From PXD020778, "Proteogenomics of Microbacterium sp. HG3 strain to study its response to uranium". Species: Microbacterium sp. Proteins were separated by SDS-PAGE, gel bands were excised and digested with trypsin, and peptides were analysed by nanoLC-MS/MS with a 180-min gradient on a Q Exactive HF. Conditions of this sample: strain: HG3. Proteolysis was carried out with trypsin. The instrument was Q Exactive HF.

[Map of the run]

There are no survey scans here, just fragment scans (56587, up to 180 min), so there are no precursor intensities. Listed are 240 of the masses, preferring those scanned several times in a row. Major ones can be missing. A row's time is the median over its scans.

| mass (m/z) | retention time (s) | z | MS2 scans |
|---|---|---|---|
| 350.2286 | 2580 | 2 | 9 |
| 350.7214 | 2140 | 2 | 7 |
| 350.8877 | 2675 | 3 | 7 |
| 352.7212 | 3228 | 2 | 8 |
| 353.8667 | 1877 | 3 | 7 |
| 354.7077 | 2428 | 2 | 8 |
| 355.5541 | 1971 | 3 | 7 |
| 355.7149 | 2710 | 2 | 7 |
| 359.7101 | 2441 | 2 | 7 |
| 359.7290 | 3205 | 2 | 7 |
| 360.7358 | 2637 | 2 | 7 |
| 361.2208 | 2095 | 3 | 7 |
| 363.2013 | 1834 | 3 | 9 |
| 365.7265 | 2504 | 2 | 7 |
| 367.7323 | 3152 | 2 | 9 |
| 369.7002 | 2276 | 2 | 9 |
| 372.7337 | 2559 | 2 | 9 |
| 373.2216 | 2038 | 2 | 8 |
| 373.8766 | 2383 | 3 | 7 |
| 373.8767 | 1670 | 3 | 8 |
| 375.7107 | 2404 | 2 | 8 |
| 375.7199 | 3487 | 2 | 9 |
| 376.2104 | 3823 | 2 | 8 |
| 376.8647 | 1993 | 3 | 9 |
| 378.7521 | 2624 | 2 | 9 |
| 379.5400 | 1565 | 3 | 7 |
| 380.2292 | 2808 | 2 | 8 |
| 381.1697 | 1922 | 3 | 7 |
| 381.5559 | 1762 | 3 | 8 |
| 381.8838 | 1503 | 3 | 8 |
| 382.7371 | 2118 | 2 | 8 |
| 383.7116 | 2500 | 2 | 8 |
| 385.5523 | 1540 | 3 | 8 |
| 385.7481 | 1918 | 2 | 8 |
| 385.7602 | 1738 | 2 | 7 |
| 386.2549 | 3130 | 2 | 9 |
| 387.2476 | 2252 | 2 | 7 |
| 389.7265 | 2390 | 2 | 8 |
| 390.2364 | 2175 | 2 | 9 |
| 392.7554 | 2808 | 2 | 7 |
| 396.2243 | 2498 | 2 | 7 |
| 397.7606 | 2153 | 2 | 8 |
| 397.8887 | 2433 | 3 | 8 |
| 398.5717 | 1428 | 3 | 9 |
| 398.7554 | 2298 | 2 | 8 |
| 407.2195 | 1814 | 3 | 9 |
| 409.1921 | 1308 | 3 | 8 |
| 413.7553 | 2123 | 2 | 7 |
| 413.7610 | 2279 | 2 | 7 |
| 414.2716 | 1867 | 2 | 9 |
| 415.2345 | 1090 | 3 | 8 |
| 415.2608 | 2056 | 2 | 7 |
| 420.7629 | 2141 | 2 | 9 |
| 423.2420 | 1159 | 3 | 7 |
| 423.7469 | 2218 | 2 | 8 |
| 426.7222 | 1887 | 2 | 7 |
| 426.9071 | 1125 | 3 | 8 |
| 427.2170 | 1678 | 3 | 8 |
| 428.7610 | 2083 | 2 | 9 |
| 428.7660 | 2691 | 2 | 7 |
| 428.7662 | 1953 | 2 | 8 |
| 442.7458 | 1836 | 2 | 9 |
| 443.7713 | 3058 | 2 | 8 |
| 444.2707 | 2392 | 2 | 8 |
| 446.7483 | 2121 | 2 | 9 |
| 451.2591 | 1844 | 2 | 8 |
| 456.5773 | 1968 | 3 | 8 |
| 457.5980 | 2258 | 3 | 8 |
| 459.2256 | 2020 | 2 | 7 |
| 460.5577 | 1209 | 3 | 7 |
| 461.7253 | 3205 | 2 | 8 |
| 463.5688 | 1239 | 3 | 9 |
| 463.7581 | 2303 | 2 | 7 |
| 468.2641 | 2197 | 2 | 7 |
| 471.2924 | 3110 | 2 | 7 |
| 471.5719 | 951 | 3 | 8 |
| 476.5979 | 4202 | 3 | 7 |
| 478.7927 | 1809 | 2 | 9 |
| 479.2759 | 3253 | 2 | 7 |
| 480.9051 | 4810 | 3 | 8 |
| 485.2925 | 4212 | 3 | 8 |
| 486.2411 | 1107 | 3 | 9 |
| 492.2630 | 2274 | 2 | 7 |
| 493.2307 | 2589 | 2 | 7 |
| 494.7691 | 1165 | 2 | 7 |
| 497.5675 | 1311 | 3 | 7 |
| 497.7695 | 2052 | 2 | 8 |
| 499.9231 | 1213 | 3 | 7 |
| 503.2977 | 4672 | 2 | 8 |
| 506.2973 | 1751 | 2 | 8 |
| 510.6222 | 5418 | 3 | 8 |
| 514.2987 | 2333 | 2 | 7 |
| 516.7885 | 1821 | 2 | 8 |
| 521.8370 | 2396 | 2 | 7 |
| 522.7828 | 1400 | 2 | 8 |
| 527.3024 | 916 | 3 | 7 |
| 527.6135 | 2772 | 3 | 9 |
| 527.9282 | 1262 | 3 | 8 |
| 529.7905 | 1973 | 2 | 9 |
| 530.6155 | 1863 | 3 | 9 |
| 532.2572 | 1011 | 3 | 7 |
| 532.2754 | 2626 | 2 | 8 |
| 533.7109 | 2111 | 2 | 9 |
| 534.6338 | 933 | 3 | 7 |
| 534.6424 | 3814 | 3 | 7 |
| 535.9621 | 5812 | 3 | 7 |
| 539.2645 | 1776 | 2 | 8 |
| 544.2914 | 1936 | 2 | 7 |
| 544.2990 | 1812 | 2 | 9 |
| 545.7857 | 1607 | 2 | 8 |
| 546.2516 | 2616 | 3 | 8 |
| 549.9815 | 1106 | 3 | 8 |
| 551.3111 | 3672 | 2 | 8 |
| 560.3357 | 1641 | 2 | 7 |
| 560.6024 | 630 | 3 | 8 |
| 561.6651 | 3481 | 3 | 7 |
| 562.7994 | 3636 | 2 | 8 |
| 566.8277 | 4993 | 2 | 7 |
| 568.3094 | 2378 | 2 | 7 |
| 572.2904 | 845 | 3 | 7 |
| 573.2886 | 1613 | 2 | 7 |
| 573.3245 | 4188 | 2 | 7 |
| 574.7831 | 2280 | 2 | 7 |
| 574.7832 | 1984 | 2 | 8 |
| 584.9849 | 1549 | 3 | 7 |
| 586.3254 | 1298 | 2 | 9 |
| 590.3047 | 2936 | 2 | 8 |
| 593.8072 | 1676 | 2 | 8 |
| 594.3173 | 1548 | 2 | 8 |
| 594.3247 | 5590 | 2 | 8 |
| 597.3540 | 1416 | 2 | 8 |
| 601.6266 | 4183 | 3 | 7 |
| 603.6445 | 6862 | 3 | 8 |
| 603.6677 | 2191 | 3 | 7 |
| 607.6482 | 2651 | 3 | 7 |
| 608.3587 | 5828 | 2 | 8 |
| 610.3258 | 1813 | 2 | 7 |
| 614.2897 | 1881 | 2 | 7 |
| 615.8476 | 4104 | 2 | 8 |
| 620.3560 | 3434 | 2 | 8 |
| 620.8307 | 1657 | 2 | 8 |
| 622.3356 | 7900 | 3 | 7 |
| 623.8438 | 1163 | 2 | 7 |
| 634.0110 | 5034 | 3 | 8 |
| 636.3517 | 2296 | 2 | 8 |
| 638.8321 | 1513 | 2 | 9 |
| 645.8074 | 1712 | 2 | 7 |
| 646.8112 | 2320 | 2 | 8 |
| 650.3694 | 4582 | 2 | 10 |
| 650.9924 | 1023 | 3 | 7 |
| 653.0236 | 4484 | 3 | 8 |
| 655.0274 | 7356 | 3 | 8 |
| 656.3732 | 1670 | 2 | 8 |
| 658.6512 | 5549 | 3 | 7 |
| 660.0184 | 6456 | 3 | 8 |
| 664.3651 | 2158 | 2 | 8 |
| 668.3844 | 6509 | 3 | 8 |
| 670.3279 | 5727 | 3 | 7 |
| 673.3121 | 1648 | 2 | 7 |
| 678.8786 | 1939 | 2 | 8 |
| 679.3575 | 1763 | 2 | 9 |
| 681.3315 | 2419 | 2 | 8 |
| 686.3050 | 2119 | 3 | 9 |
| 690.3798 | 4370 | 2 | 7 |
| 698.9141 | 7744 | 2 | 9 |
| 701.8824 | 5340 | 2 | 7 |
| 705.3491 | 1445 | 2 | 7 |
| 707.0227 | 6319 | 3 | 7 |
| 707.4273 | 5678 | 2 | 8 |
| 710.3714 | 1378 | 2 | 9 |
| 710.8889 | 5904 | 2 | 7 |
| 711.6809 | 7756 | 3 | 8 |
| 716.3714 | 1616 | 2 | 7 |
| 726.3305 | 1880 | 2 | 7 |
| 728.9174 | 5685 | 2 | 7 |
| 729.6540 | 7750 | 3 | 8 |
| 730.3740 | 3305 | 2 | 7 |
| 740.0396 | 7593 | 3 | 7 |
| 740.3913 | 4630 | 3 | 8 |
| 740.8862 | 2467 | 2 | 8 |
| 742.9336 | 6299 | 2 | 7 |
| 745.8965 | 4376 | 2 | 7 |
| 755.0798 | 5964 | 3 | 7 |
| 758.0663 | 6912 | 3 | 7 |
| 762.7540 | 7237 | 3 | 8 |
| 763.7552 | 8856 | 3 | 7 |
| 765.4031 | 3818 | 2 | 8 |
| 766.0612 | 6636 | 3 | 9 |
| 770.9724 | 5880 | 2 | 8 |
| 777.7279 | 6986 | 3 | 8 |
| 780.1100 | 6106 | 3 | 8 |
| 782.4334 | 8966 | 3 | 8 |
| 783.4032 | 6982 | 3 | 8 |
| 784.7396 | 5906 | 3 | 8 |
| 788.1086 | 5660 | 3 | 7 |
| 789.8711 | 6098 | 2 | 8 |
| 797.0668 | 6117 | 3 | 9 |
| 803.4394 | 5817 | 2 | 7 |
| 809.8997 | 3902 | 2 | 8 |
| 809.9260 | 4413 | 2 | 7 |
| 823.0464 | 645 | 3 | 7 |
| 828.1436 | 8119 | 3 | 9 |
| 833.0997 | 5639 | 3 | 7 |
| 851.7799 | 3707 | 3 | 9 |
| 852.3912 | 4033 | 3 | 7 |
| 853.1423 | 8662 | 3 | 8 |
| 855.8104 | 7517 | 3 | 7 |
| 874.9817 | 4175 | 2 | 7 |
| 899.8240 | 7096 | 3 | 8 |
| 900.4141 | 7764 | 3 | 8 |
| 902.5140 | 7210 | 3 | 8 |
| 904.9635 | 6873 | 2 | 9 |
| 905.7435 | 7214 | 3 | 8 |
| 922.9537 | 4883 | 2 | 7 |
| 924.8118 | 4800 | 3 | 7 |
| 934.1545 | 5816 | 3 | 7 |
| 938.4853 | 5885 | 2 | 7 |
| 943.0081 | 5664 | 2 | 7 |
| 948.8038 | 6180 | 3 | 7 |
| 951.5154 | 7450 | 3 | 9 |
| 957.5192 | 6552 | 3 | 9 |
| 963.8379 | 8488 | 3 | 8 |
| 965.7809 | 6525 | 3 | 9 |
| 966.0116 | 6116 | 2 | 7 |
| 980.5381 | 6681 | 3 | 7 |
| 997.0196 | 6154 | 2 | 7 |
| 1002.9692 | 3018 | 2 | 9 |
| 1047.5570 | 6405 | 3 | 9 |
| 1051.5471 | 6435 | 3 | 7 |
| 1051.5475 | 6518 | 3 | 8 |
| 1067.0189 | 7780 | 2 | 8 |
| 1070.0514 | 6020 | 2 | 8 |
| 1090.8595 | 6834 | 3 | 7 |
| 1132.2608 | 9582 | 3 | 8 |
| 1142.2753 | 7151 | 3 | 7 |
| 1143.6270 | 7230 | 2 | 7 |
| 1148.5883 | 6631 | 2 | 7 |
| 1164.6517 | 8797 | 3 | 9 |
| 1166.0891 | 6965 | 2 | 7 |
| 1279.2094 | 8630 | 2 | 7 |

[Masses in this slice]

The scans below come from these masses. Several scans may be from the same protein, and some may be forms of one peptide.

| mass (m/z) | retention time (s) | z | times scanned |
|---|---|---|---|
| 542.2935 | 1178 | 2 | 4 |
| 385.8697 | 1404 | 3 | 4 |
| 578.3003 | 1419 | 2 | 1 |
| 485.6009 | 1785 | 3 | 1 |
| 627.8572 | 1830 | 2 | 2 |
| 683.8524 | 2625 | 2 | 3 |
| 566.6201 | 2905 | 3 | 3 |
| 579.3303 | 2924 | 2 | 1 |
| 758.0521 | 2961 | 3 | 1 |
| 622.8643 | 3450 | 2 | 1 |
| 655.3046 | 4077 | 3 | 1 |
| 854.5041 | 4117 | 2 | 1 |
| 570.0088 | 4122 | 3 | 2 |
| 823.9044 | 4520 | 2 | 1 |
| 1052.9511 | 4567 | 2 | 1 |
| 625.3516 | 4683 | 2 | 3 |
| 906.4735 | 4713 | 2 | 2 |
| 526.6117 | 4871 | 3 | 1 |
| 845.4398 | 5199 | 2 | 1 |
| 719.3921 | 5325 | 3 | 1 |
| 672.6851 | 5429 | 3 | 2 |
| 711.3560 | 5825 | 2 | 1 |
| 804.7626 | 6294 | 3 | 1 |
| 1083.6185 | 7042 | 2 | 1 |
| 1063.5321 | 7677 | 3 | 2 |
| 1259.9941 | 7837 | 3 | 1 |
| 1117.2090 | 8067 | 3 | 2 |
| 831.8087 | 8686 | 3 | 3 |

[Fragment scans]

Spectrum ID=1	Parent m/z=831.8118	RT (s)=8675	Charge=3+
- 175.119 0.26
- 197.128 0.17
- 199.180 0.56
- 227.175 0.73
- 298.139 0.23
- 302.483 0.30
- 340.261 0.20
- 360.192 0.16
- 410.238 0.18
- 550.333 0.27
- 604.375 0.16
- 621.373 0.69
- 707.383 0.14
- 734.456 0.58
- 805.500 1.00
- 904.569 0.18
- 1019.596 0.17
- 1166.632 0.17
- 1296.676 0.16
Assigned peaks: none
Best match: unknown

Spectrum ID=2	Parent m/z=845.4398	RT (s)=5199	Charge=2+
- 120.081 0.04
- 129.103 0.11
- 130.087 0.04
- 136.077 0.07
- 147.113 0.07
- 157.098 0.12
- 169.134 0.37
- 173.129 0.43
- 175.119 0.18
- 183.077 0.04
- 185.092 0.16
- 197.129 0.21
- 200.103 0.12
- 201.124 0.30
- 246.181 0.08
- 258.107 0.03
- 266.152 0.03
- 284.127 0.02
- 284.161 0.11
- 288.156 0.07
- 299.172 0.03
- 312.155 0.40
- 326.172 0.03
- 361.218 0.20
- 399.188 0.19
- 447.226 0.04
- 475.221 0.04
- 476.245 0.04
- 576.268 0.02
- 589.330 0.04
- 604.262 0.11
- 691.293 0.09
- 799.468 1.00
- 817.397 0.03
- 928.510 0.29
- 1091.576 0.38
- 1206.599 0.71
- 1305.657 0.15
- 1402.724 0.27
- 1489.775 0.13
Assigned peaks: 175.119 = y1 +R; 361.218 = y3 +SV; 476.245 = y4 +D; 589.330 = y5 +L; 799.468 = y7 +PI; 928.510 = y8 +E; 1091.576 = y9 +Y; 1206.599 = y10 +D; 1305.657 = y11 +V; 1402.724 = y12 +P; 201.124 = b2 +SL; 288.156 = b3 +S; 173.129 = a2; 157.098 = SP-CO internal; 169.134 = PV-CO internal; 185.092 = SP internal; 197.129 = PV internal; 266.152 = SPV-H2O internal; 284.161 = SPV internal; 312.155 = PVD internal; 399.188 = SPVD internal; 475.221 = PVDY internal; 604.262 = PVDYE internal; 136.077 = immonium Y
Best match: SLSPVDYEPILDSVR
Confidence: weak, 50%
Runners-up: SISPVDYEPILDSVR (weak, 50%)
I/L variants: identical fragment masses.

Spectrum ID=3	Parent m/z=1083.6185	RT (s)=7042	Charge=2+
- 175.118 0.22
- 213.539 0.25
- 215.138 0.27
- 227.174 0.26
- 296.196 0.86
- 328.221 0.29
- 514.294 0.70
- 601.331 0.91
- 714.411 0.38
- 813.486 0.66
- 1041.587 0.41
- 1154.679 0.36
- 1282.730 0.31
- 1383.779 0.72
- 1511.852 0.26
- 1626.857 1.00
Assigned peaks: 175.118 = y1 +R; 514.294 = y4 +PIE; 601.331 = y5 +S; 714.411 = y6 +L; 813.486 = y7 +V; 1041.587 = y9 +EV; 1154.679 = y10 +L; 1282.730 = y11 +Q; 1383.779 = y12 +T; 1511.852 = y13 +Q; 1626.857 = y14 +D; 296.196 = b3-H2O; 215.138 = TL internal; 227.174 = LL internal; 328.221 = TLL internal
Best match: VTLLLDQTQLEVVLSPIER
Confidence: very strong, 99%
Runners-up: none

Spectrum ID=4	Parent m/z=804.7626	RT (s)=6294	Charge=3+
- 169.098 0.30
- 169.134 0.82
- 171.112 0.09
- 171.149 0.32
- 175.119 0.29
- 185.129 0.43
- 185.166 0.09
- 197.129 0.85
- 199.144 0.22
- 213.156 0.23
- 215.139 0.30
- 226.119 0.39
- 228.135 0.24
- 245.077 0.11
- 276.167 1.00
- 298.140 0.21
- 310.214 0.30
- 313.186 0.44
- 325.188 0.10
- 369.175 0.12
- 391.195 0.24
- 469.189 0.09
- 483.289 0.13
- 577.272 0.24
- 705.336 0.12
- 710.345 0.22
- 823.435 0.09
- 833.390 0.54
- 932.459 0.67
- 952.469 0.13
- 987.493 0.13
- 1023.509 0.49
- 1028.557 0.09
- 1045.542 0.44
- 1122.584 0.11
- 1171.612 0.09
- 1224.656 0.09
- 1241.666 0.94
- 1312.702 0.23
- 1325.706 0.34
Assigned peaks: 175.119 = y1 +R; 276.167 = y2 +T; 391.195 = y3 +D; 577.272 = y4 +W; 705.336 = y5 +Q; 833.390 = y6 +Q; 932.459 = y7 +V; 1045.542 = y8 +I; 1241.666 = y10 +PV; 1312.702 = y11 +A; 185.129 = b2 +IA; 313.186 = b3 +Q; 483.289 = b5 +VA; 987.493 = b10; 1171.612 = b12 +LA; 169.098 = AP internal; 169.134 = PV-CO internal; 171.112 = VA internal; 197.129 = PV internal; 228.135 = QV internal; 310.214 = PVI internal
Best match: IAQVAFNADGLAPVIVQQWDTR
Confidence: very strong, 99%
Runners-up: none
Another precursor seems to contribute: ELDEVAELFESATR (2+, m/z 804.89): 710.345 = y6; 823.435 = y7; 952.469 = y8; 1023.509 = y9; 1122.584 = y10

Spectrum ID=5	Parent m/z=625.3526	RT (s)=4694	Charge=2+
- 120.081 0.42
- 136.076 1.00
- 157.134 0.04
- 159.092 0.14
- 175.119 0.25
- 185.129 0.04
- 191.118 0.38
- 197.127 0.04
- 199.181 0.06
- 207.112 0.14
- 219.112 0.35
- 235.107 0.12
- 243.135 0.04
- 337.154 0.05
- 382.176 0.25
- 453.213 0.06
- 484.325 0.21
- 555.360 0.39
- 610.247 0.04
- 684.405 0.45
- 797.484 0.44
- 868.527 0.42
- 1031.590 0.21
Assigned peaks: 175.119 = y1 +R; 484.325 = y4 +PVL; 555.360 = y5 +A; 684.405 = y6 +E; 797.484 = y7 +L; 868.527 = y8 +A; 1031.590 = y9 +Y; 219.112 = b2 +AF; 382.176 = b3 +Y; 453.213 = b4 +A; 191.118 = a2; 157.134 = AL-CO internal; 185.129 = AL internal; 197.127 = PV internal; 207.112 = YA-CO internal; 235.107 = YA internal; 243.135 = LE internal; 120.081 = immonium F; 136.076 = immonium Y
Best match: AFYALEAPVLR
Confidence: very strong, 99%
Runners-up: none

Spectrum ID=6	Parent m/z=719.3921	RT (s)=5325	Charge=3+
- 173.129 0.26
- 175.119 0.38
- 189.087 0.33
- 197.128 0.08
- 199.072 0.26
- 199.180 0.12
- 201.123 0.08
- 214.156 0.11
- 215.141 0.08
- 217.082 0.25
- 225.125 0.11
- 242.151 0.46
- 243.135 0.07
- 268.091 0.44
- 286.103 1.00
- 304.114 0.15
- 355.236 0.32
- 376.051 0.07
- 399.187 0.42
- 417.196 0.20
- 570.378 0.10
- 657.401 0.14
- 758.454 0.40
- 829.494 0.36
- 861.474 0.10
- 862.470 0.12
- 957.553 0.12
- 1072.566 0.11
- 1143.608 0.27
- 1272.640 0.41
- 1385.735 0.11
Assigned peaks: 175.119 = y1 +R; 570.378 = y5; 657.401 = y6 +S; 758.454 = y7 +T; 829.494 = y8 +A; 957.553 = y9 +Q; 1072.566 = y10 +D; 1143.608 = y11 +A; 1272.640 = y12 +E; 1385.735 = y13 +L; 217.082 = b2 +DT; 304.114 = b3 +S; 417.196 = b4 +L; 861.474 = y16-H2O^2; 199.072 = b2-H2O; 286.103 = b3-H2O; 399.187 = b4-H2O; 189.087 = a2; 173.129 = SL-CO internal; 197.128 = PV internal; 201.123 = SL internal; 214.156 = IQ-CO internal; 225.125 = LE-H2O internal; 242.151 = IQ internal; 243.135 = LE internal; 355.236 = LIQ internal
Best match: DTSLIQLLEADQATSPVAKR
Confidence: very strong, 99%
Runners-up: none

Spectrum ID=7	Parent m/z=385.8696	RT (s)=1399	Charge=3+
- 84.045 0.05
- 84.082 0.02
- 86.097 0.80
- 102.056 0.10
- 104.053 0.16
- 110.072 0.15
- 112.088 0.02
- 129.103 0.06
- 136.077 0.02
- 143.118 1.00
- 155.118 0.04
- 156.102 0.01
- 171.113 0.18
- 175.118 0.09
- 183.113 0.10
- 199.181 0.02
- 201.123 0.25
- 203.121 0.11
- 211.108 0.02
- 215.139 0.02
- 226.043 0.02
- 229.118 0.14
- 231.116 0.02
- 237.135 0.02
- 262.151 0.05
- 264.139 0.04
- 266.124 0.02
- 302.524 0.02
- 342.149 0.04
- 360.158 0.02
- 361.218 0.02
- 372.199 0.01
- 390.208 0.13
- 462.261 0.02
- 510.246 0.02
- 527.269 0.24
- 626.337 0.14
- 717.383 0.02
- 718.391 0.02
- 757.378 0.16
Assigned peaks: 175.118 = y1 +R; 262.151 = y2 +S; 390.208 = y3 +Q; 527.269 = y4 +H; 264.139 = y4^2; 626.337 = y5 +V; 757.378 = y6 +M; 171.113 = b2 +GL; 372.199 = y3-H2O; 510.246 = y4-NH3; 143.118 = a2; 201.123 = EV-CO internal; 203.121 = VM-CO internal; 211.108 = EV-H2O internal; 229.118 = EV internal; 231.116 = VM internal; 237.135 = VH internal; 266.124 = HQ internal; 342.149 = EVM-H2O internal; 360.158 = EVM internal; 84.045 = immonium E-H2O; 86.097 = immonium L/I; 102.056 = immonium E; 104.053 = immonium M; 110.072 = immonium H; 112.088 = immonium R-NH3
Best match: GLEVMVHQSR
Confidence: very strong, 99%
Runners-up: none

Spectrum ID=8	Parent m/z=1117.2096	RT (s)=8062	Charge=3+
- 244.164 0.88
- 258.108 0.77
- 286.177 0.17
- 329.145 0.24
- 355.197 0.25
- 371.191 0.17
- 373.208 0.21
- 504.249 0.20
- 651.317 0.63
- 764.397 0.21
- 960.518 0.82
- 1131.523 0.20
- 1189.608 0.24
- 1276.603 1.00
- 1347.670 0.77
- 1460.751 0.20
Assigned peaks: 244.164 = y2 +PK; 373.208 = y3 +E; 504.249 = y4 +M; 651.317 = y5 +F; 764.397 = y6 +I; 960.518 = y8 +PV; 1189.608 = y10 +ND; 1276.603 = y11 +S; 1347.670 = y12 +A; 1460.751 = y13 +I; 286.177 = b3 +VVS; 1131.523 = b11; 355.197 = y3-H2O; 258.108 = QE internal; 329.145 = QEA internal; 371.191 = IQE internal
Best match: VVSPSTPNDAYWMIQEAIASNDPVIFMEPK
Confidence: strong, 90%
Runners-up: none

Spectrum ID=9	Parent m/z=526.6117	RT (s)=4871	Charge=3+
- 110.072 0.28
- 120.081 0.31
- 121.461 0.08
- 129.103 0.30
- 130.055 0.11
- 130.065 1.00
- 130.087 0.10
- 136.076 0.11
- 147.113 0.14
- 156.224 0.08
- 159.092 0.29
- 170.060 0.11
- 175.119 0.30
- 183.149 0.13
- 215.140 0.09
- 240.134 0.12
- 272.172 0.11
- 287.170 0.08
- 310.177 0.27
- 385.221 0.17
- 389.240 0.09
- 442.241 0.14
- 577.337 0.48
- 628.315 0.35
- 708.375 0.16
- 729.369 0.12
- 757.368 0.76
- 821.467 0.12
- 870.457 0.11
Assigned peaks: 147.113 = y1 +K; 310.177 = y2 +Y; 577.337 = y5 +GPL; 708.375 = y6 +M; 821.467 = y7 +L; 385.221 = b3 +RLD; 442.241 = b4 +G; 628.315 = b5 +W; 757.368 = b6 +E; 870.457 = b7 +L; 129.103 = y1-H2O; 130.087 = y1-NH3; 729.369 = a6; 136.076 = immonium Y; 159.092 = immonium W
Best match: RLDGWELMGPLYK
Confidence: very strong, 99%
Runners-up: none

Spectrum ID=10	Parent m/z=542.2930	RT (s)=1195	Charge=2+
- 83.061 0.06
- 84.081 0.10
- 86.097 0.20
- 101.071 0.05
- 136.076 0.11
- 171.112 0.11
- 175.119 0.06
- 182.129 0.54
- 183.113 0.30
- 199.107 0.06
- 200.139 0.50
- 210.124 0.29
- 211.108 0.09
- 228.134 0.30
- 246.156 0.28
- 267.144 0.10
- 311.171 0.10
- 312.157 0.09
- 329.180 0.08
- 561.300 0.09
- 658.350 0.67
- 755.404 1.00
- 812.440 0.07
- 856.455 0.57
Assigned peaks: 175.119 = y1 +R; 246.156 = y2 +A; 561.300 = y5 +SVE; 658.350 = y6 +P; 755.404 = y7 +P; 856.455 = y8 +T; 228.134 = b2 +QV; 329.180 = b3 +T; 210.124 = b2-H2O; 211.108 = b2-NH3; 311.171 = b3-H2O; 312.157 = b3-NH3; 101.071 = a1; 200.139 = a2; 171.112 = TP-CO internal; 199.107 = TP internal
Best match: QVTPPSVEAR
Confidence: very strong, 99%
Runners-up: none

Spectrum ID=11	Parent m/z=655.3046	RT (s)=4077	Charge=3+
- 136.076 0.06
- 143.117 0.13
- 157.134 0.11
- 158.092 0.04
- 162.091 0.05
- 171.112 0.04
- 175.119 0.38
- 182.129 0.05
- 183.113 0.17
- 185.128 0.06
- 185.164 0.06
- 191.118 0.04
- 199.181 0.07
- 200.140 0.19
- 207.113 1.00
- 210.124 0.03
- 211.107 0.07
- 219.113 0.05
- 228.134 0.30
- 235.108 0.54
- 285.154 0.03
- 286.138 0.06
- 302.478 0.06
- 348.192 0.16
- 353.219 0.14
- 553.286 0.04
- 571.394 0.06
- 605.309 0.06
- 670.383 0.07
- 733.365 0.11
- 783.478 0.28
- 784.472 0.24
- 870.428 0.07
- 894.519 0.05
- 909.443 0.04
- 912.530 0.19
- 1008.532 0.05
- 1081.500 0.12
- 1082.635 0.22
Assigned peaks: 175.119 = y1 +R; 605.309 = y5; 733.365 = y6 +Q; 870.428 = y7 +H; 235.108 = b2 +SF; 348.192 = b3 +L; 158.092 = y1-NH3; 207.113 = a2; 157.134 = LA-CO internal; 185.128 = LA internal; 191.118 = AF-CO internal; 219.113 = AF internal
Best match: SFLAFSDDPNHQAMLDR
Confidence: strong, 90%
Runners-up: none

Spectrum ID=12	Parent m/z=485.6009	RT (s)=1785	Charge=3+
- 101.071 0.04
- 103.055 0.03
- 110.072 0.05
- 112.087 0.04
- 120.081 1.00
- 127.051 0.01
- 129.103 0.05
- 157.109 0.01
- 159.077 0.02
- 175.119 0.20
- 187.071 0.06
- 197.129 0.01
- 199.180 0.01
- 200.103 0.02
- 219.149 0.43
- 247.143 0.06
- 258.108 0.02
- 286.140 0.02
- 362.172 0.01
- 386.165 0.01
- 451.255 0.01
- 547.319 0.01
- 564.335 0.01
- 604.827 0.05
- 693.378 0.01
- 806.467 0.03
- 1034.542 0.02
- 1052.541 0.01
Assigned peaks: 175.119 = y1 +R; 547.319 = y9^2; 604.827 = y10^2 +D; 247.143 = b2 +FV; 362.172 = b3 +D; 157.109 = y1-H2O; 451.255 = y3-NH3; 564.335 = y4-NH3; 693.378 = y5-NH3; 806.467 = y6-NH3; 219.149 = a2; 159.077 = DA-CO internal; 187.071 = DA internal; 200.103 = AQ internal; 258.108 = DAA internal; 286.140 = VDA internal; 386.165 = DAAQ internal; 101.071 = immonium Q; 110.072 = immonium H; 112.087 = immonium R-NH3; 120.081 = immonium F
Best match: FVDAAQIELHRR
Confidence: strong, 90%
Runners-up: none

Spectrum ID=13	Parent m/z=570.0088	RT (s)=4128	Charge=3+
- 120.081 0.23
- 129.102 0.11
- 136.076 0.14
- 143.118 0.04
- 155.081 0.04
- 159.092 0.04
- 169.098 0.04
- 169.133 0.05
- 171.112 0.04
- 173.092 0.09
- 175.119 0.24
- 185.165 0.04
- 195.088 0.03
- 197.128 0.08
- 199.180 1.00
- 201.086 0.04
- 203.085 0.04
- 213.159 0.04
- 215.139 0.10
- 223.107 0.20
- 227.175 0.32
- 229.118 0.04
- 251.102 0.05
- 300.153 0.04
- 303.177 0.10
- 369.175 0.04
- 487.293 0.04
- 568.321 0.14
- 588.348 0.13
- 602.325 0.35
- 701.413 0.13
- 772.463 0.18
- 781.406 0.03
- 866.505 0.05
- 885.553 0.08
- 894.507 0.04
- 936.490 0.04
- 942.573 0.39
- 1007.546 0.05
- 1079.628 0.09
Assigned peaks: 175.119 = y1 +R; 487.293 = y4 +QAL; 588.348 = y5 +T; 772.463 = y7 +AL; 885.553 = y8 +L; 942.573 = y9 +G; 1079.628 = y10 +H; 227.175 = b2 +LI; 199.180 = a2; 143.118 = GL-CO internal; 171.112 = GL internal; 195.088 = HG internal; 197.128 = LT-H2O internal; 215.139 = LT internal
Best match: LILTTSHGLALTQALR
Confidence: very strong, 99%
Runners-up: none

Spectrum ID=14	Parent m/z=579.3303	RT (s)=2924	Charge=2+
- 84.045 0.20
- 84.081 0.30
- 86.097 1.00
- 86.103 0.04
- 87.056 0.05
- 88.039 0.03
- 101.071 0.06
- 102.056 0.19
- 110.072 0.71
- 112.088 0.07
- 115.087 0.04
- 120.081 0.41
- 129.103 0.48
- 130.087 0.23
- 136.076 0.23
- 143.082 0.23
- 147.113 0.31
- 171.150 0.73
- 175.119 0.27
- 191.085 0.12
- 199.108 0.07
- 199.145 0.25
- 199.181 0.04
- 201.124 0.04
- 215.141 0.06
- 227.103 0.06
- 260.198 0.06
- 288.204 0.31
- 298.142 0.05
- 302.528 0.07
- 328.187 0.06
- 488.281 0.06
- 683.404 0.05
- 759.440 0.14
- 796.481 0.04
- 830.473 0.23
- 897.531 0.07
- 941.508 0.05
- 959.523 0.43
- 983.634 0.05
Assigned peaks: 175.119 = y1 +R; 288.204 = y2 +L; 488.281 = y4 +AE; 759.440 = y7 +GTL; 830.473 = y8 +A; 959.523 = y9 +E; 199.145 = b2 +VV; 328.187 = b3 +E; 941.508 = y9-H2O; 171.150 = a2; 215.141 = TL internal; 84.045 = immonium E-H2O; 86.097 = immonium L/I; 102.056 = immonium E; 112.088 = immonium R-NH3
Best match: VVEAGTLAELR
Confidence: very strong, 99%
Runners-up: none

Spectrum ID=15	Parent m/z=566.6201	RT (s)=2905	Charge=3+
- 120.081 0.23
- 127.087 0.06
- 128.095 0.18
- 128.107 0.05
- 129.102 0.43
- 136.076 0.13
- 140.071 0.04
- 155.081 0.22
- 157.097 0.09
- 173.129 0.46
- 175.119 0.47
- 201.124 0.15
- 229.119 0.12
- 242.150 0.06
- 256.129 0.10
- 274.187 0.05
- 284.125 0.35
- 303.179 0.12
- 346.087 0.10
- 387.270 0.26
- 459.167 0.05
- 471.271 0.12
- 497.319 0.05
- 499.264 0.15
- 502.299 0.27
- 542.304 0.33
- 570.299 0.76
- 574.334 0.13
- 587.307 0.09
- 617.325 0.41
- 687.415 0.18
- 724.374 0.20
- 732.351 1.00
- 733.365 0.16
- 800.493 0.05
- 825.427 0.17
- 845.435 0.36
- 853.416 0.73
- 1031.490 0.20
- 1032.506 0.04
Assigned peaks: 175.119 = y1 +R; 274.187 = y2 +V; 387.270 = y3 +I; 502.299 = y4 +D; 617.325 = y5 +D; 732.351 = y6 +D; 845.435 = y7 +I; 499.264 = b5; 570.299 = b6 +A; 724.374 = b8 +PG; 853.416 = b9 +E; 542.304 = a6; 825.427 = a9; 127.087 = PG-CO internal; 155.081 = PG internal; 201.124 = ID-CO internal; 229.119 = ID internal; 242.150 = GLA internal; 284.125 = PGE internal; 346.087 = DDD internal
Best match: GDRGLAPGEIDDDIVR
Confidence: very strong, 99%
Runners-up: none

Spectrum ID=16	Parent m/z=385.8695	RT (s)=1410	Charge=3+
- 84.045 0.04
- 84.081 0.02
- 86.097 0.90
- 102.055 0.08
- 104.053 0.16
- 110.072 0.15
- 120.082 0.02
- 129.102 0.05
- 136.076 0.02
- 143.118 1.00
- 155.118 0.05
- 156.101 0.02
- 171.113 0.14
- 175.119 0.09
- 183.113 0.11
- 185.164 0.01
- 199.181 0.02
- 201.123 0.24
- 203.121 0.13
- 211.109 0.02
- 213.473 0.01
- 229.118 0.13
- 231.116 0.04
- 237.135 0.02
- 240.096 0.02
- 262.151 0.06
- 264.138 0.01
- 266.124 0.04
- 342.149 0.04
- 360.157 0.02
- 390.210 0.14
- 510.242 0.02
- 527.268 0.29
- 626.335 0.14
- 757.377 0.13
Same precursor as scan 7 and at about the same time. The peaks in common include scan 7's b2, y1, y2, y3, y4, y4^2, y5 and y6.
Assigned peaks: 175.119 = y1 +R; 262.151 = y2 +S; 390.210 = y3 +Q; 527.268 = y4 +H; 264.138 = y4^2; 626.335 = y5 +V; 757.377 = y6 +M; 171.113 = b2 +GL; 510.242 = y4-NH3; 143.118 = a2; 201.123 = EV-CO internal; 203.121 = VM-CO internal; 211.109 = EV-H2O internal; 229.118 = EV internal; 231.116 = VM internal; 237.135 = VH internal; 266.124 = HQ internal; 342.149 = EVM-H2O internal; 360.157 = EVM internal; 84.045 = immonium E-H2O; 86.097 = immonium L/I; 102.055 = immonium E; 104.053 = immonium M; 110.072 = immonium H
Best match: GLEVMVHQSR
Confidence: very strong, 99%
Runners-up: none

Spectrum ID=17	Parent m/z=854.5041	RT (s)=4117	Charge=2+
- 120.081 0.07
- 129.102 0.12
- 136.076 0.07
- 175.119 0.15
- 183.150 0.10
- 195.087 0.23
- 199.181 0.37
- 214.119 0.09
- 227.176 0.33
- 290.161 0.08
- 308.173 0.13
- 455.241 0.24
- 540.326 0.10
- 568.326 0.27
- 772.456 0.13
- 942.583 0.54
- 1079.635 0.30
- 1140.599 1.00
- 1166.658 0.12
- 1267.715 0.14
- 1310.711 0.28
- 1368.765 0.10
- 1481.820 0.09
Same neutral mass as scan 13, at another charge and at about the same time. Shared peaks include scan 13's b2, y1, y7, y9 and y10.
Assigned peaks: 175.119 = y1 +R; 772.456 = y7; 942.583 = y9 +GL; 1079.635 = y10 +H; 540.326 = y10^2; 1166.658 = y11 +S; 1267.715 = y12 +T; 1368.765 = y13 +T; 1481.820 = y14 +L; 227.176 = b2 +LI; 199.181 = a2; 195.087 = HG internal; 308.173 = HGL internal
Best match: LILTTSHGLALTQALR
Confidence: strong, 90%
Runners-up: none
Another precursor seems to contribute: FLHGLPGVDAVGLEQR (2+, m/z 854.46): 455.241 = b4; 568.326 = b5; 1140.599 = y11; 1310.711 = y13

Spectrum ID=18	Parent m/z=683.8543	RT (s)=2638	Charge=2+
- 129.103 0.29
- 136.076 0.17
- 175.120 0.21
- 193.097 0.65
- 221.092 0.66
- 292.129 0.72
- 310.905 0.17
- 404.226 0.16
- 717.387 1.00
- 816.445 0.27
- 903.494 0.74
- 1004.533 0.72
Assigned peaks: 175.120 = y1 +R; 404.226 = y3 +TQ; 717.387 = y6 +AEI; 816.445 = y7 +V; 903.494 = y8 +S; 1004.533 = y9 +T; 221.092 = b2 +GY; 292.129 = b3 +A; 193.097 = a2; 136.076 = immonium Y
Best match: GYAATSVAEITQR
Confidence: very strong, 99%
Runners-up: none

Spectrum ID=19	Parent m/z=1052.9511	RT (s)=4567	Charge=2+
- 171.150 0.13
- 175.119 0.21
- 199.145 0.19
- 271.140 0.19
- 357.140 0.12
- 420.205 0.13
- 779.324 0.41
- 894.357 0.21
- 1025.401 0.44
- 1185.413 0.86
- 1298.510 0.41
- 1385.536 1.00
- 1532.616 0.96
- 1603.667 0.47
Assigned peaks: 175.119 = y1 +R; 420.205 = y3 +NM; 779.324 = y6 +NNM; 894.357 = y7 +D; 1025.401 = y8 +M; 1185.413 = y9 +C(+57.02); 1298.510 = y10 +L; 1385.536 = y11 +S; 1532.616 = y12 +F; 1603.667 = y13 +A; 199.145 = b2 +VV; 171.150 = a2
Best match: VVDSTAFSLC(+57.02)MDNNMNMR
Confidence: very strong, 99%
Runners-up: none

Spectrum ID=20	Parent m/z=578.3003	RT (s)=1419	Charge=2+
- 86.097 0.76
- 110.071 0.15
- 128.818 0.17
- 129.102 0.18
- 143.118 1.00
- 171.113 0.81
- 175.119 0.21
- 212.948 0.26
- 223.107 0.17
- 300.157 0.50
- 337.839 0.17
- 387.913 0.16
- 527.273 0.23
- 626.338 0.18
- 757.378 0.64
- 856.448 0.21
Same neutral mass as scan 16, in a different charge state and at about the same time. The peaks in common include scan 16's b2, y1, y4, y5 and y6.
Assigned peaks: 175.119 = y1 +R; 527.273 = y4 +HQS; 626.338 = y5 +V; 757.378 = y6 +M; 856.448 = y7 +V; 171.113 = b2 +GL; 300.157 = b3 +E; 143.118 = a2; 86.097 = immonium L/I; 110.071 = immonium H
Best match: GLEVMVHQSR
Confidence: very strong, 99%
Runners-up: none

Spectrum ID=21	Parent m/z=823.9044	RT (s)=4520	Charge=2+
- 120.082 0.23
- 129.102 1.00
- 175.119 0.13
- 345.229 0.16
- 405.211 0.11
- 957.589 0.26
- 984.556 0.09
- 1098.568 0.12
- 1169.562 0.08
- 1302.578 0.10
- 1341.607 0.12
Assigned peaks: 175.119 = y1 +R; 405.211 = y3 +TE; 120.082 = immonium F
Best match: KIGDLFASFM(+15.99)DTER picked at isotope +1
Confidence: weak, 60%
Runners-up: none

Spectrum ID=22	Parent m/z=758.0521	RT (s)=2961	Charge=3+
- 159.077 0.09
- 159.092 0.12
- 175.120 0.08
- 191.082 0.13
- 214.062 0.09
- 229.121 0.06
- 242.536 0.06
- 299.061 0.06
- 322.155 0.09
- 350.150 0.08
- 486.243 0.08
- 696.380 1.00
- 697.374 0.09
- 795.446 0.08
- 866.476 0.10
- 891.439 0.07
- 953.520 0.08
Assigned peaks: 175.120 = y1 +R; 486.243 = y4 +HSS; 696.380 = y6 +PL; 795.446 = y7 +V; 866.476 = y8 +A; 953.520 = y9 +S; 350.150 = b2 +YW; 891.439 = b7; 322.155 = a2; 159.077 = AS internal; 229.121 = EV internal; 159.092 = immonium W
Best match: YWQKGEVELDASAVPLHSSR
Confidence: strong, 90%
Runners-up: none

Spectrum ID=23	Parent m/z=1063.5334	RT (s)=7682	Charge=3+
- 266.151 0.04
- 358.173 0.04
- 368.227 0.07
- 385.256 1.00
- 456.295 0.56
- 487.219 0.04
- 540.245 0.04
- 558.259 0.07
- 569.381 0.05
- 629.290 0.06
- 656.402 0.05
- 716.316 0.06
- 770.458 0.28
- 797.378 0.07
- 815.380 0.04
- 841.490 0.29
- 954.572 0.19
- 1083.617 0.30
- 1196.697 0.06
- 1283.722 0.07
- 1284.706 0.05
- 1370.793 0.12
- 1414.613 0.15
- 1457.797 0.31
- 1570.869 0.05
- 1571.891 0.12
Assigned peaks: 385.256 = y3 +PLR; 456.295 = y4 +A; 569.381 = y5 +L; 656.402 = y6 +S; 770.458 = y7 +N; 841.490 = y8 +A; 954.572 = y9 +L; 1083.617 = y10 +E; 1196.697 = y11 +I; 1283.722 = y12 +S; 1457.797 = y14 +SS; 1570.869 = y15 +I; 358.173 = b5; 558.259 = b7 +AE; 629.290 = b8 +A; 716.316 = b9 +S; 815.380 = b10 +V; 368.227 = y3-NH3; 540.245 = b7-H2O; 797.378 = b10-H2O; 1414.613 = b17-H2O
Best match: AAGGTAEASVGDATDASWISSSIELANSLAPLR
Confidence: very strong, 99%
Runners-up: none

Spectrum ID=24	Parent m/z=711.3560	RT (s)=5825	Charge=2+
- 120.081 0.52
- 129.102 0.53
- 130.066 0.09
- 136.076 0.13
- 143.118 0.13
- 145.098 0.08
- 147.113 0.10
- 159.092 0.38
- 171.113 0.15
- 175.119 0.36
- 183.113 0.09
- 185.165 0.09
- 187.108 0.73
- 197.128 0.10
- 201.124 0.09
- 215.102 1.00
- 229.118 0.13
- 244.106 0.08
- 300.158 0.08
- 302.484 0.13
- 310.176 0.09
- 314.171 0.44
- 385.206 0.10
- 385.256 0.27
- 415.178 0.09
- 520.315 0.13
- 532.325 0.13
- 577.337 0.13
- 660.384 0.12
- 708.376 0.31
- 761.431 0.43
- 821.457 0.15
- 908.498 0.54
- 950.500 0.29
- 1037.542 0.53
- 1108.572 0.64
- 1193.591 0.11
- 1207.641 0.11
Against scan 9, this peptide measures about 156.12 Da lighter. The peaks in common include scan 9's y1, y2, y5, y6 and y7.
Assigned peaks: 147.113 = y1 +K; 310.176 = y2 +Y; 520.315 = y4 +PL; 577.337 = y5 +G; 708.376 = y6 +M; 821.457 = y7 +L; 950.500 = y8 +E; 1193.591 = y10 +GW; 229.118 = b2 +LD; 129.102 = y1-H2O; 201.124 = a2; 136.076 = immonium Y; 159.092 = immonium W
Best match: LDGWELMGPLYK
Confidence: strong, 90%
Runners-up: none

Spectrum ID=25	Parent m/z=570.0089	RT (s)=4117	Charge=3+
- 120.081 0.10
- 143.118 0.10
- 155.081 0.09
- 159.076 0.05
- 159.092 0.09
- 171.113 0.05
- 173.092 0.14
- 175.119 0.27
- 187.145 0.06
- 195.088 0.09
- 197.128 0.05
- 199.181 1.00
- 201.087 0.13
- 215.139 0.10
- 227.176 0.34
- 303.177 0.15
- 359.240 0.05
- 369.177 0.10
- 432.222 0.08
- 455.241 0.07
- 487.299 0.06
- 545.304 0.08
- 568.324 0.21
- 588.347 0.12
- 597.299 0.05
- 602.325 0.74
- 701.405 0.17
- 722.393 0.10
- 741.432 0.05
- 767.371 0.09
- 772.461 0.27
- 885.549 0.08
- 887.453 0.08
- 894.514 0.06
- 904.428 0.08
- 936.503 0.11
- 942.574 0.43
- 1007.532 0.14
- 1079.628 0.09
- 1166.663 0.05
The same precursor as scan 13 and at about the same time. Shared peaks include that scan's b2, y1, y4, y5, y7, y8, y9 and y10.
Assigned peaks: 175.119 = y1 +R; 359.240 = y3 +AL; 487.299 = y4 +Q; 588.347 = y5 +T; 772.461 = y7 +AL; 885.549 = y8 +L; 942.574 = y9 +G; 1079.628 = y10 +H; 1166.663 = y11 +S; 741.432 = y14^2 +LTT; 227.176 = b2 +LI; 199.181 = a2; 143.118 = GL-CO internal; 171.113 = GL internal; 187.145 = LT-CO internal; 195.088 = HG internal; 197.128 = LT-H2O internal; 215.139 = LT internal
Best match: LILTTSHGLALTQALR
Confidence: very strong, 99%
Runners-up: none
Another precursor seems to contribute: FLHGLPGVDAVGLEQR (3+, m/z 569.98): 303.177 = y2; 432.222 = y3; 455.241 = b4; 545.304 = y4; 568.324 = b5; 602.325 = y5; 887.453 = y8; 1007.532 = b10

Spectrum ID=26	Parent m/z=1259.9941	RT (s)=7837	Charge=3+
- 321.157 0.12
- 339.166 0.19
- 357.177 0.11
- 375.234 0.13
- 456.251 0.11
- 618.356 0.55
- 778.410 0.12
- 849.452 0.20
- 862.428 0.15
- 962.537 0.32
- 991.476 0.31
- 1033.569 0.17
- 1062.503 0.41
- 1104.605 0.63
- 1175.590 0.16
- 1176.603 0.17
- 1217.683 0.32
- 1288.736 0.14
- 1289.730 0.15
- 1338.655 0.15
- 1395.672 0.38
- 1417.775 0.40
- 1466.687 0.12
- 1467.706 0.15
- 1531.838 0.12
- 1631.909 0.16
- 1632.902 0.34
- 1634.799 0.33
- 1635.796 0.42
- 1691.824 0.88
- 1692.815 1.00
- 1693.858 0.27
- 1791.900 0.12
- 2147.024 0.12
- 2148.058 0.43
Assigned peaks: 375.234 = y3 +SLR; 618.356 = y6 +GSV; 862.428 = y8 +ED; 991.476 = y9 +E; 1062.503 = y10 +A; 1175.590 = y11 +I; 1338.655 = y12 +Y; 1395.672 = y13 +G; 1466.687 = y14 +A; 1634.799 = y16 +PA; 1691.824 = y17 +G; 2147.024 = y22; 778.410 = b7; 849.452 = b8 +A; 962.537 = b9 +L; 1033.569 = b10 +A; 1104.605 = b11 +A; 1217.683 = b12 +L; 1288.736 = b13 +A; 1417.775 = b14 +E; 1631.909 = b16 +IT; 357.177 = TPAS internal; 1176.603 = y11 13C; 1289.730 = b13 13C; 1635.796 = y16 13C; 1692.815 = y17 13C
Best match: LLDAHDLALAALAEITPASTVGPAAGYIAEEDGSVSLR
Confidence: weak, 50%
Runners-up: LLDAHDLALAALAEITPASTVGPAAGYLAEEDGSVSLR (weak, 50%)
I/L variants: identical fragment masses.

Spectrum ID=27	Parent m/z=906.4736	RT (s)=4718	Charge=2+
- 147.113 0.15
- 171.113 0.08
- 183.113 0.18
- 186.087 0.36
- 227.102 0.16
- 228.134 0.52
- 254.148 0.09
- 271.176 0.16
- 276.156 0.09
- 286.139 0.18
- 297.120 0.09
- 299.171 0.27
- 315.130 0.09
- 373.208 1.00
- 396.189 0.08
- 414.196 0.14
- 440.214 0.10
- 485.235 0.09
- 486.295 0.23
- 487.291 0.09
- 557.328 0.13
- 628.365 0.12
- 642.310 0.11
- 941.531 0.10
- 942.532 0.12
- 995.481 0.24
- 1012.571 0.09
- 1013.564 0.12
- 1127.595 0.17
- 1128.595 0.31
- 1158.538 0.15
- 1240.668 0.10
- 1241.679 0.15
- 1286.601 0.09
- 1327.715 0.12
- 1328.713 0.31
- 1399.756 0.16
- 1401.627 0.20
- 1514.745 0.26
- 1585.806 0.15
Assigned peaks: 147.113 = y1 +K; 276.156 = y2 +E; 373.208 = y3 +P; 486.295 = y4 +L; 557.328 = y5 +A; 628.365 = y6 +A; 941.531 = y9 +AEL; 1012.571 = y10 +A; 1127.595 = y11 +D; 1240.668 = y12 +L; 1327.715 = y13 +S; 228.134 = b3 +GAV; 299.171 = b4 +A; 414.196 = b5 +D; 485.235 = b6 +A; 396.189 = b5-H2O; 271.176 = a4; 171.113 = AV internal; 227.102 = PE internal; 286.139 = VAD internal; 942.532 = y9 13C; 1241.679 = y12 13C
Best match: GAVADASLDAAELAALPEK
Confidence: very strong, 99%
Runners-up: none

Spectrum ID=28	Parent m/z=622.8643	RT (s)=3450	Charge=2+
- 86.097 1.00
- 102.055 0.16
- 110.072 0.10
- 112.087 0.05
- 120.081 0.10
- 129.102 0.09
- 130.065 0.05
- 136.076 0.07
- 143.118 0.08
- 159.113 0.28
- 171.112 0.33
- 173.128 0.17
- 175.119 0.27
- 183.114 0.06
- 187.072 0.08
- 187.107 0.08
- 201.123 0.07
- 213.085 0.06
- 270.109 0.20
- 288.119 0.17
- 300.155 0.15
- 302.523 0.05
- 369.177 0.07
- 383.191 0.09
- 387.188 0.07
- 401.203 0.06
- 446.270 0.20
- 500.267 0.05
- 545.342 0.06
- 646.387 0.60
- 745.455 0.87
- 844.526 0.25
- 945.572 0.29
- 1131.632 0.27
Assigned peaks: 175.119 = y1 +R; 446.270 = y4 +TGL; 545.342 = y5 +V; 646.387 = y6 +T; 745.455 = y7 +V; 844.526 = y8 +V; 945.572 = y9 +T; 1131.632 = y11 +GE; 171.112 = b2 +IG; 300.155 = b3 +E; 401.203 = b4 +T; 500.267 = b5 +V; 383.191 = b4-H2O; 143.118 = a2; 173.128 = TV-CO internal; 183.114 = TV-H2O internal; 187.072 = GE internal; 201.123 = TV internal; 270.109 = GET-H2O internal; 288.119 = GET internal; 387.188 = GETV internal; 86.097 = immonium L/I; 102.055 = immonium E; 112.087 = immonium R-NH3
Best match: IGETVVTVTGLR
Confidence: very strong, 99%
Runners-up: none

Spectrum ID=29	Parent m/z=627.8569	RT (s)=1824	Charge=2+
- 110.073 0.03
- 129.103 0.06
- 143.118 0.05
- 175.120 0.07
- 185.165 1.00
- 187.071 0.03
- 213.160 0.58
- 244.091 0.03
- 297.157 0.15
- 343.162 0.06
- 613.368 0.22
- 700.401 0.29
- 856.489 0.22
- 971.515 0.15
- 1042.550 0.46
Assigned peaks: 613.368 = y6; 700.401 = y7 +S; 856.489 = y9 +GV; 971.515 = y10 +D; 1042.550 = y11 +A; 213.160 = b2 +IV; 129.103 = y1-H2O; 185.165 = a2; 187.071 = AD internal; 244.091 = ADG internal; 297.157 = PAQ internal; 343.162 = VADG internal
Best match: IVADGVSPAQVAK
Confidence: strong, 90%
Runners-up: none

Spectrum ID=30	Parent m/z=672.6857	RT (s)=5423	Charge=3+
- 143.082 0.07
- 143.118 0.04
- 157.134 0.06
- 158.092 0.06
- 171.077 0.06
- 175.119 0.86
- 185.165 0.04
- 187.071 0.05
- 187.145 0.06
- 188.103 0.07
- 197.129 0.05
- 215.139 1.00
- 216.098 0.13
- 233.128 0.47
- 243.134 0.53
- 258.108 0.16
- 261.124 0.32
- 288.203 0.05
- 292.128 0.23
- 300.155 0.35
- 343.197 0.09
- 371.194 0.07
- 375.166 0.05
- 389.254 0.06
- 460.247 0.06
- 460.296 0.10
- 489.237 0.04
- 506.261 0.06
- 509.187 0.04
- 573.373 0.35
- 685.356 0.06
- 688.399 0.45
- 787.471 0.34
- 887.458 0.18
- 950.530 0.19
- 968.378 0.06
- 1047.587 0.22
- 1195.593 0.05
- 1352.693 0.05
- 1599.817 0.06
Assigned peaks: 175.119 = y1 +R; 460.247 = y4 +AVD; 685.356 = y12^2; 887.458 = y16^2; 243.134 = b2 +LE; 300.155 = b3 +G; 371.194 = b4 +A; 158.092 = y1-NH3; 215.139 = a2; 343.197 = a4; 187.071 = EG internal; 258.108 = EGA internal; 292.128 = GAY internal; 489.237 = YLPD internal
Best match: LEGAYLPDADRILEAVDR
Confidence: strong, 90%
Runners-up: none

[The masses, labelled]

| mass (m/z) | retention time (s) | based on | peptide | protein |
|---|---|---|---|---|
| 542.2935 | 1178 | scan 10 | QVTPPSVEAR | DEAD/DEAH box helicase (A0ACD4B272) |
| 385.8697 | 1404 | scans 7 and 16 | GLEVMVHQSR | DEAD/DEAH box helicase (A0ACD4B272) |
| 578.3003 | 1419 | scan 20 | GLEVMVHQSR | DEAD/DEAH box helicase (A0ACD4B272) |
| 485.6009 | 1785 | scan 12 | FVDAAQIELHRR | - |
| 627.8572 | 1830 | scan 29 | IVADGVSPAQVAK | - |
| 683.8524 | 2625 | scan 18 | GYAATSVAEITQR | - |
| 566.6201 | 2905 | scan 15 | GDRGLAPGEIDDDIVR | a variant or close relative of DEAD/DEAH box helicase (A0ACD4B272) |
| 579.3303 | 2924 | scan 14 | VVEAGTLAELR | - |
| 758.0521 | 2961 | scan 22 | YWQKGEVELDASAVPLHSSR | 2-oxoisovalerate dehydrogenase subunit beta (A0A4Y4B4M5) |
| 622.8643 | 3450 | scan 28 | IGETVVTVTGLR | - |
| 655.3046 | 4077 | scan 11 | SFLAFSDDPNHQAMLDR | - |
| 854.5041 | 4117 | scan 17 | LILTTSHGLALTQALR | Uncharacterized protein (A0A4Y4B6Q4) |
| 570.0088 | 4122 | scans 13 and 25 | LILTTSHGLALTQALR | Uncharacterized protein (A0A4Y4B6Q4) |
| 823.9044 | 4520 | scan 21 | KIGDLFASFM(+15.99)DTER picked at isotope +1 (uncertain) | - |
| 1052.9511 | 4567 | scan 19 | VVDSTAFSLC(+57.02)MDNNMNMR | - |
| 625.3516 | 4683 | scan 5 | AFYALEAPVLR | 2-oxoisovalerate dehydrogenase subunit beta (A0A4Y4B4M5) |
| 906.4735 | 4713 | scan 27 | GAVADASLDAAELAALPEK | - |
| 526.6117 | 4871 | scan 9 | RLDGWELMGPLYK | DEAD/DEAH box helicase (A0ACD4B272) |
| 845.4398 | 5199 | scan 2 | SLSPVDYEPILDSVR (I or L uncertain) | 2-oxoisovalerate dehydrogenase subunit beta (A0A4Y4B4M5) |
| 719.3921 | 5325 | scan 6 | DTSLIQLLEADQATSPVAKR | DEAD/DEAH box helicase (A0ACD4B272) |
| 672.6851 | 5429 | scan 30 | LEGAYLPDADRILEAVDR | 2-oxoisovalerate dehydrogenase subunit beta (A0A4Y4B4M5) |
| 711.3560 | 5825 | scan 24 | LDGWELMGPLYK | DEAD/DEAH box helicase (A0ACD4B272) |
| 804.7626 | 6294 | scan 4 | IAQVAFNADGLAPVIVQQWDTR | - |
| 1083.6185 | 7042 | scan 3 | VTLLLDQTQLEVVLSPIER | Uncharacterized protein (A0A4Y4B6Q4) |
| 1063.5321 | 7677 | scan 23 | AAGGTAEASVGDATDASWISSSIELANSLAPLR | - |
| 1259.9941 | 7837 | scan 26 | LLDAHDLALAALAEITPASTVGPAAGYIAEEDGSVSLR (I or L uncertain) | - |
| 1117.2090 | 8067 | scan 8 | VVSPSTPNDAYWMIQEAIASNDPVIFMEPK | 2-oxoisovalerate dehydrogenase subunit beta (A0A4Y4B4M5) |
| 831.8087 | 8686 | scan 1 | unknown | - |

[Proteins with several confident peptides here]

- Scans 2, 5, 8, 22 and 30: 5 peptides of 2-oxoisovalerate dehydrogenase subunit beta (F6W70_00385, A0A4Y4B4M5, Microbacterium maritypicum). These scans cover residues 147-176, 179-198, 239-253, 282-292 and 305-322 of its 326 residues.
- Scans 3, 13, 17 and 25: 2 peptides of Uncharacterized protein (MLI01_23430, A0A4Y4B6Q4, Microbacterium maritypicum). These scans cover residues 29-47 and 126-141 of its 176 residues.
- Scans 6, 7, 9, 10, 15, 16, 20 and 24: 6 peptides of DEAD/DEAH box helicase (NMQ05_10520, A0ACD4B272, Microbacterium maritypicum) or of its close relatives.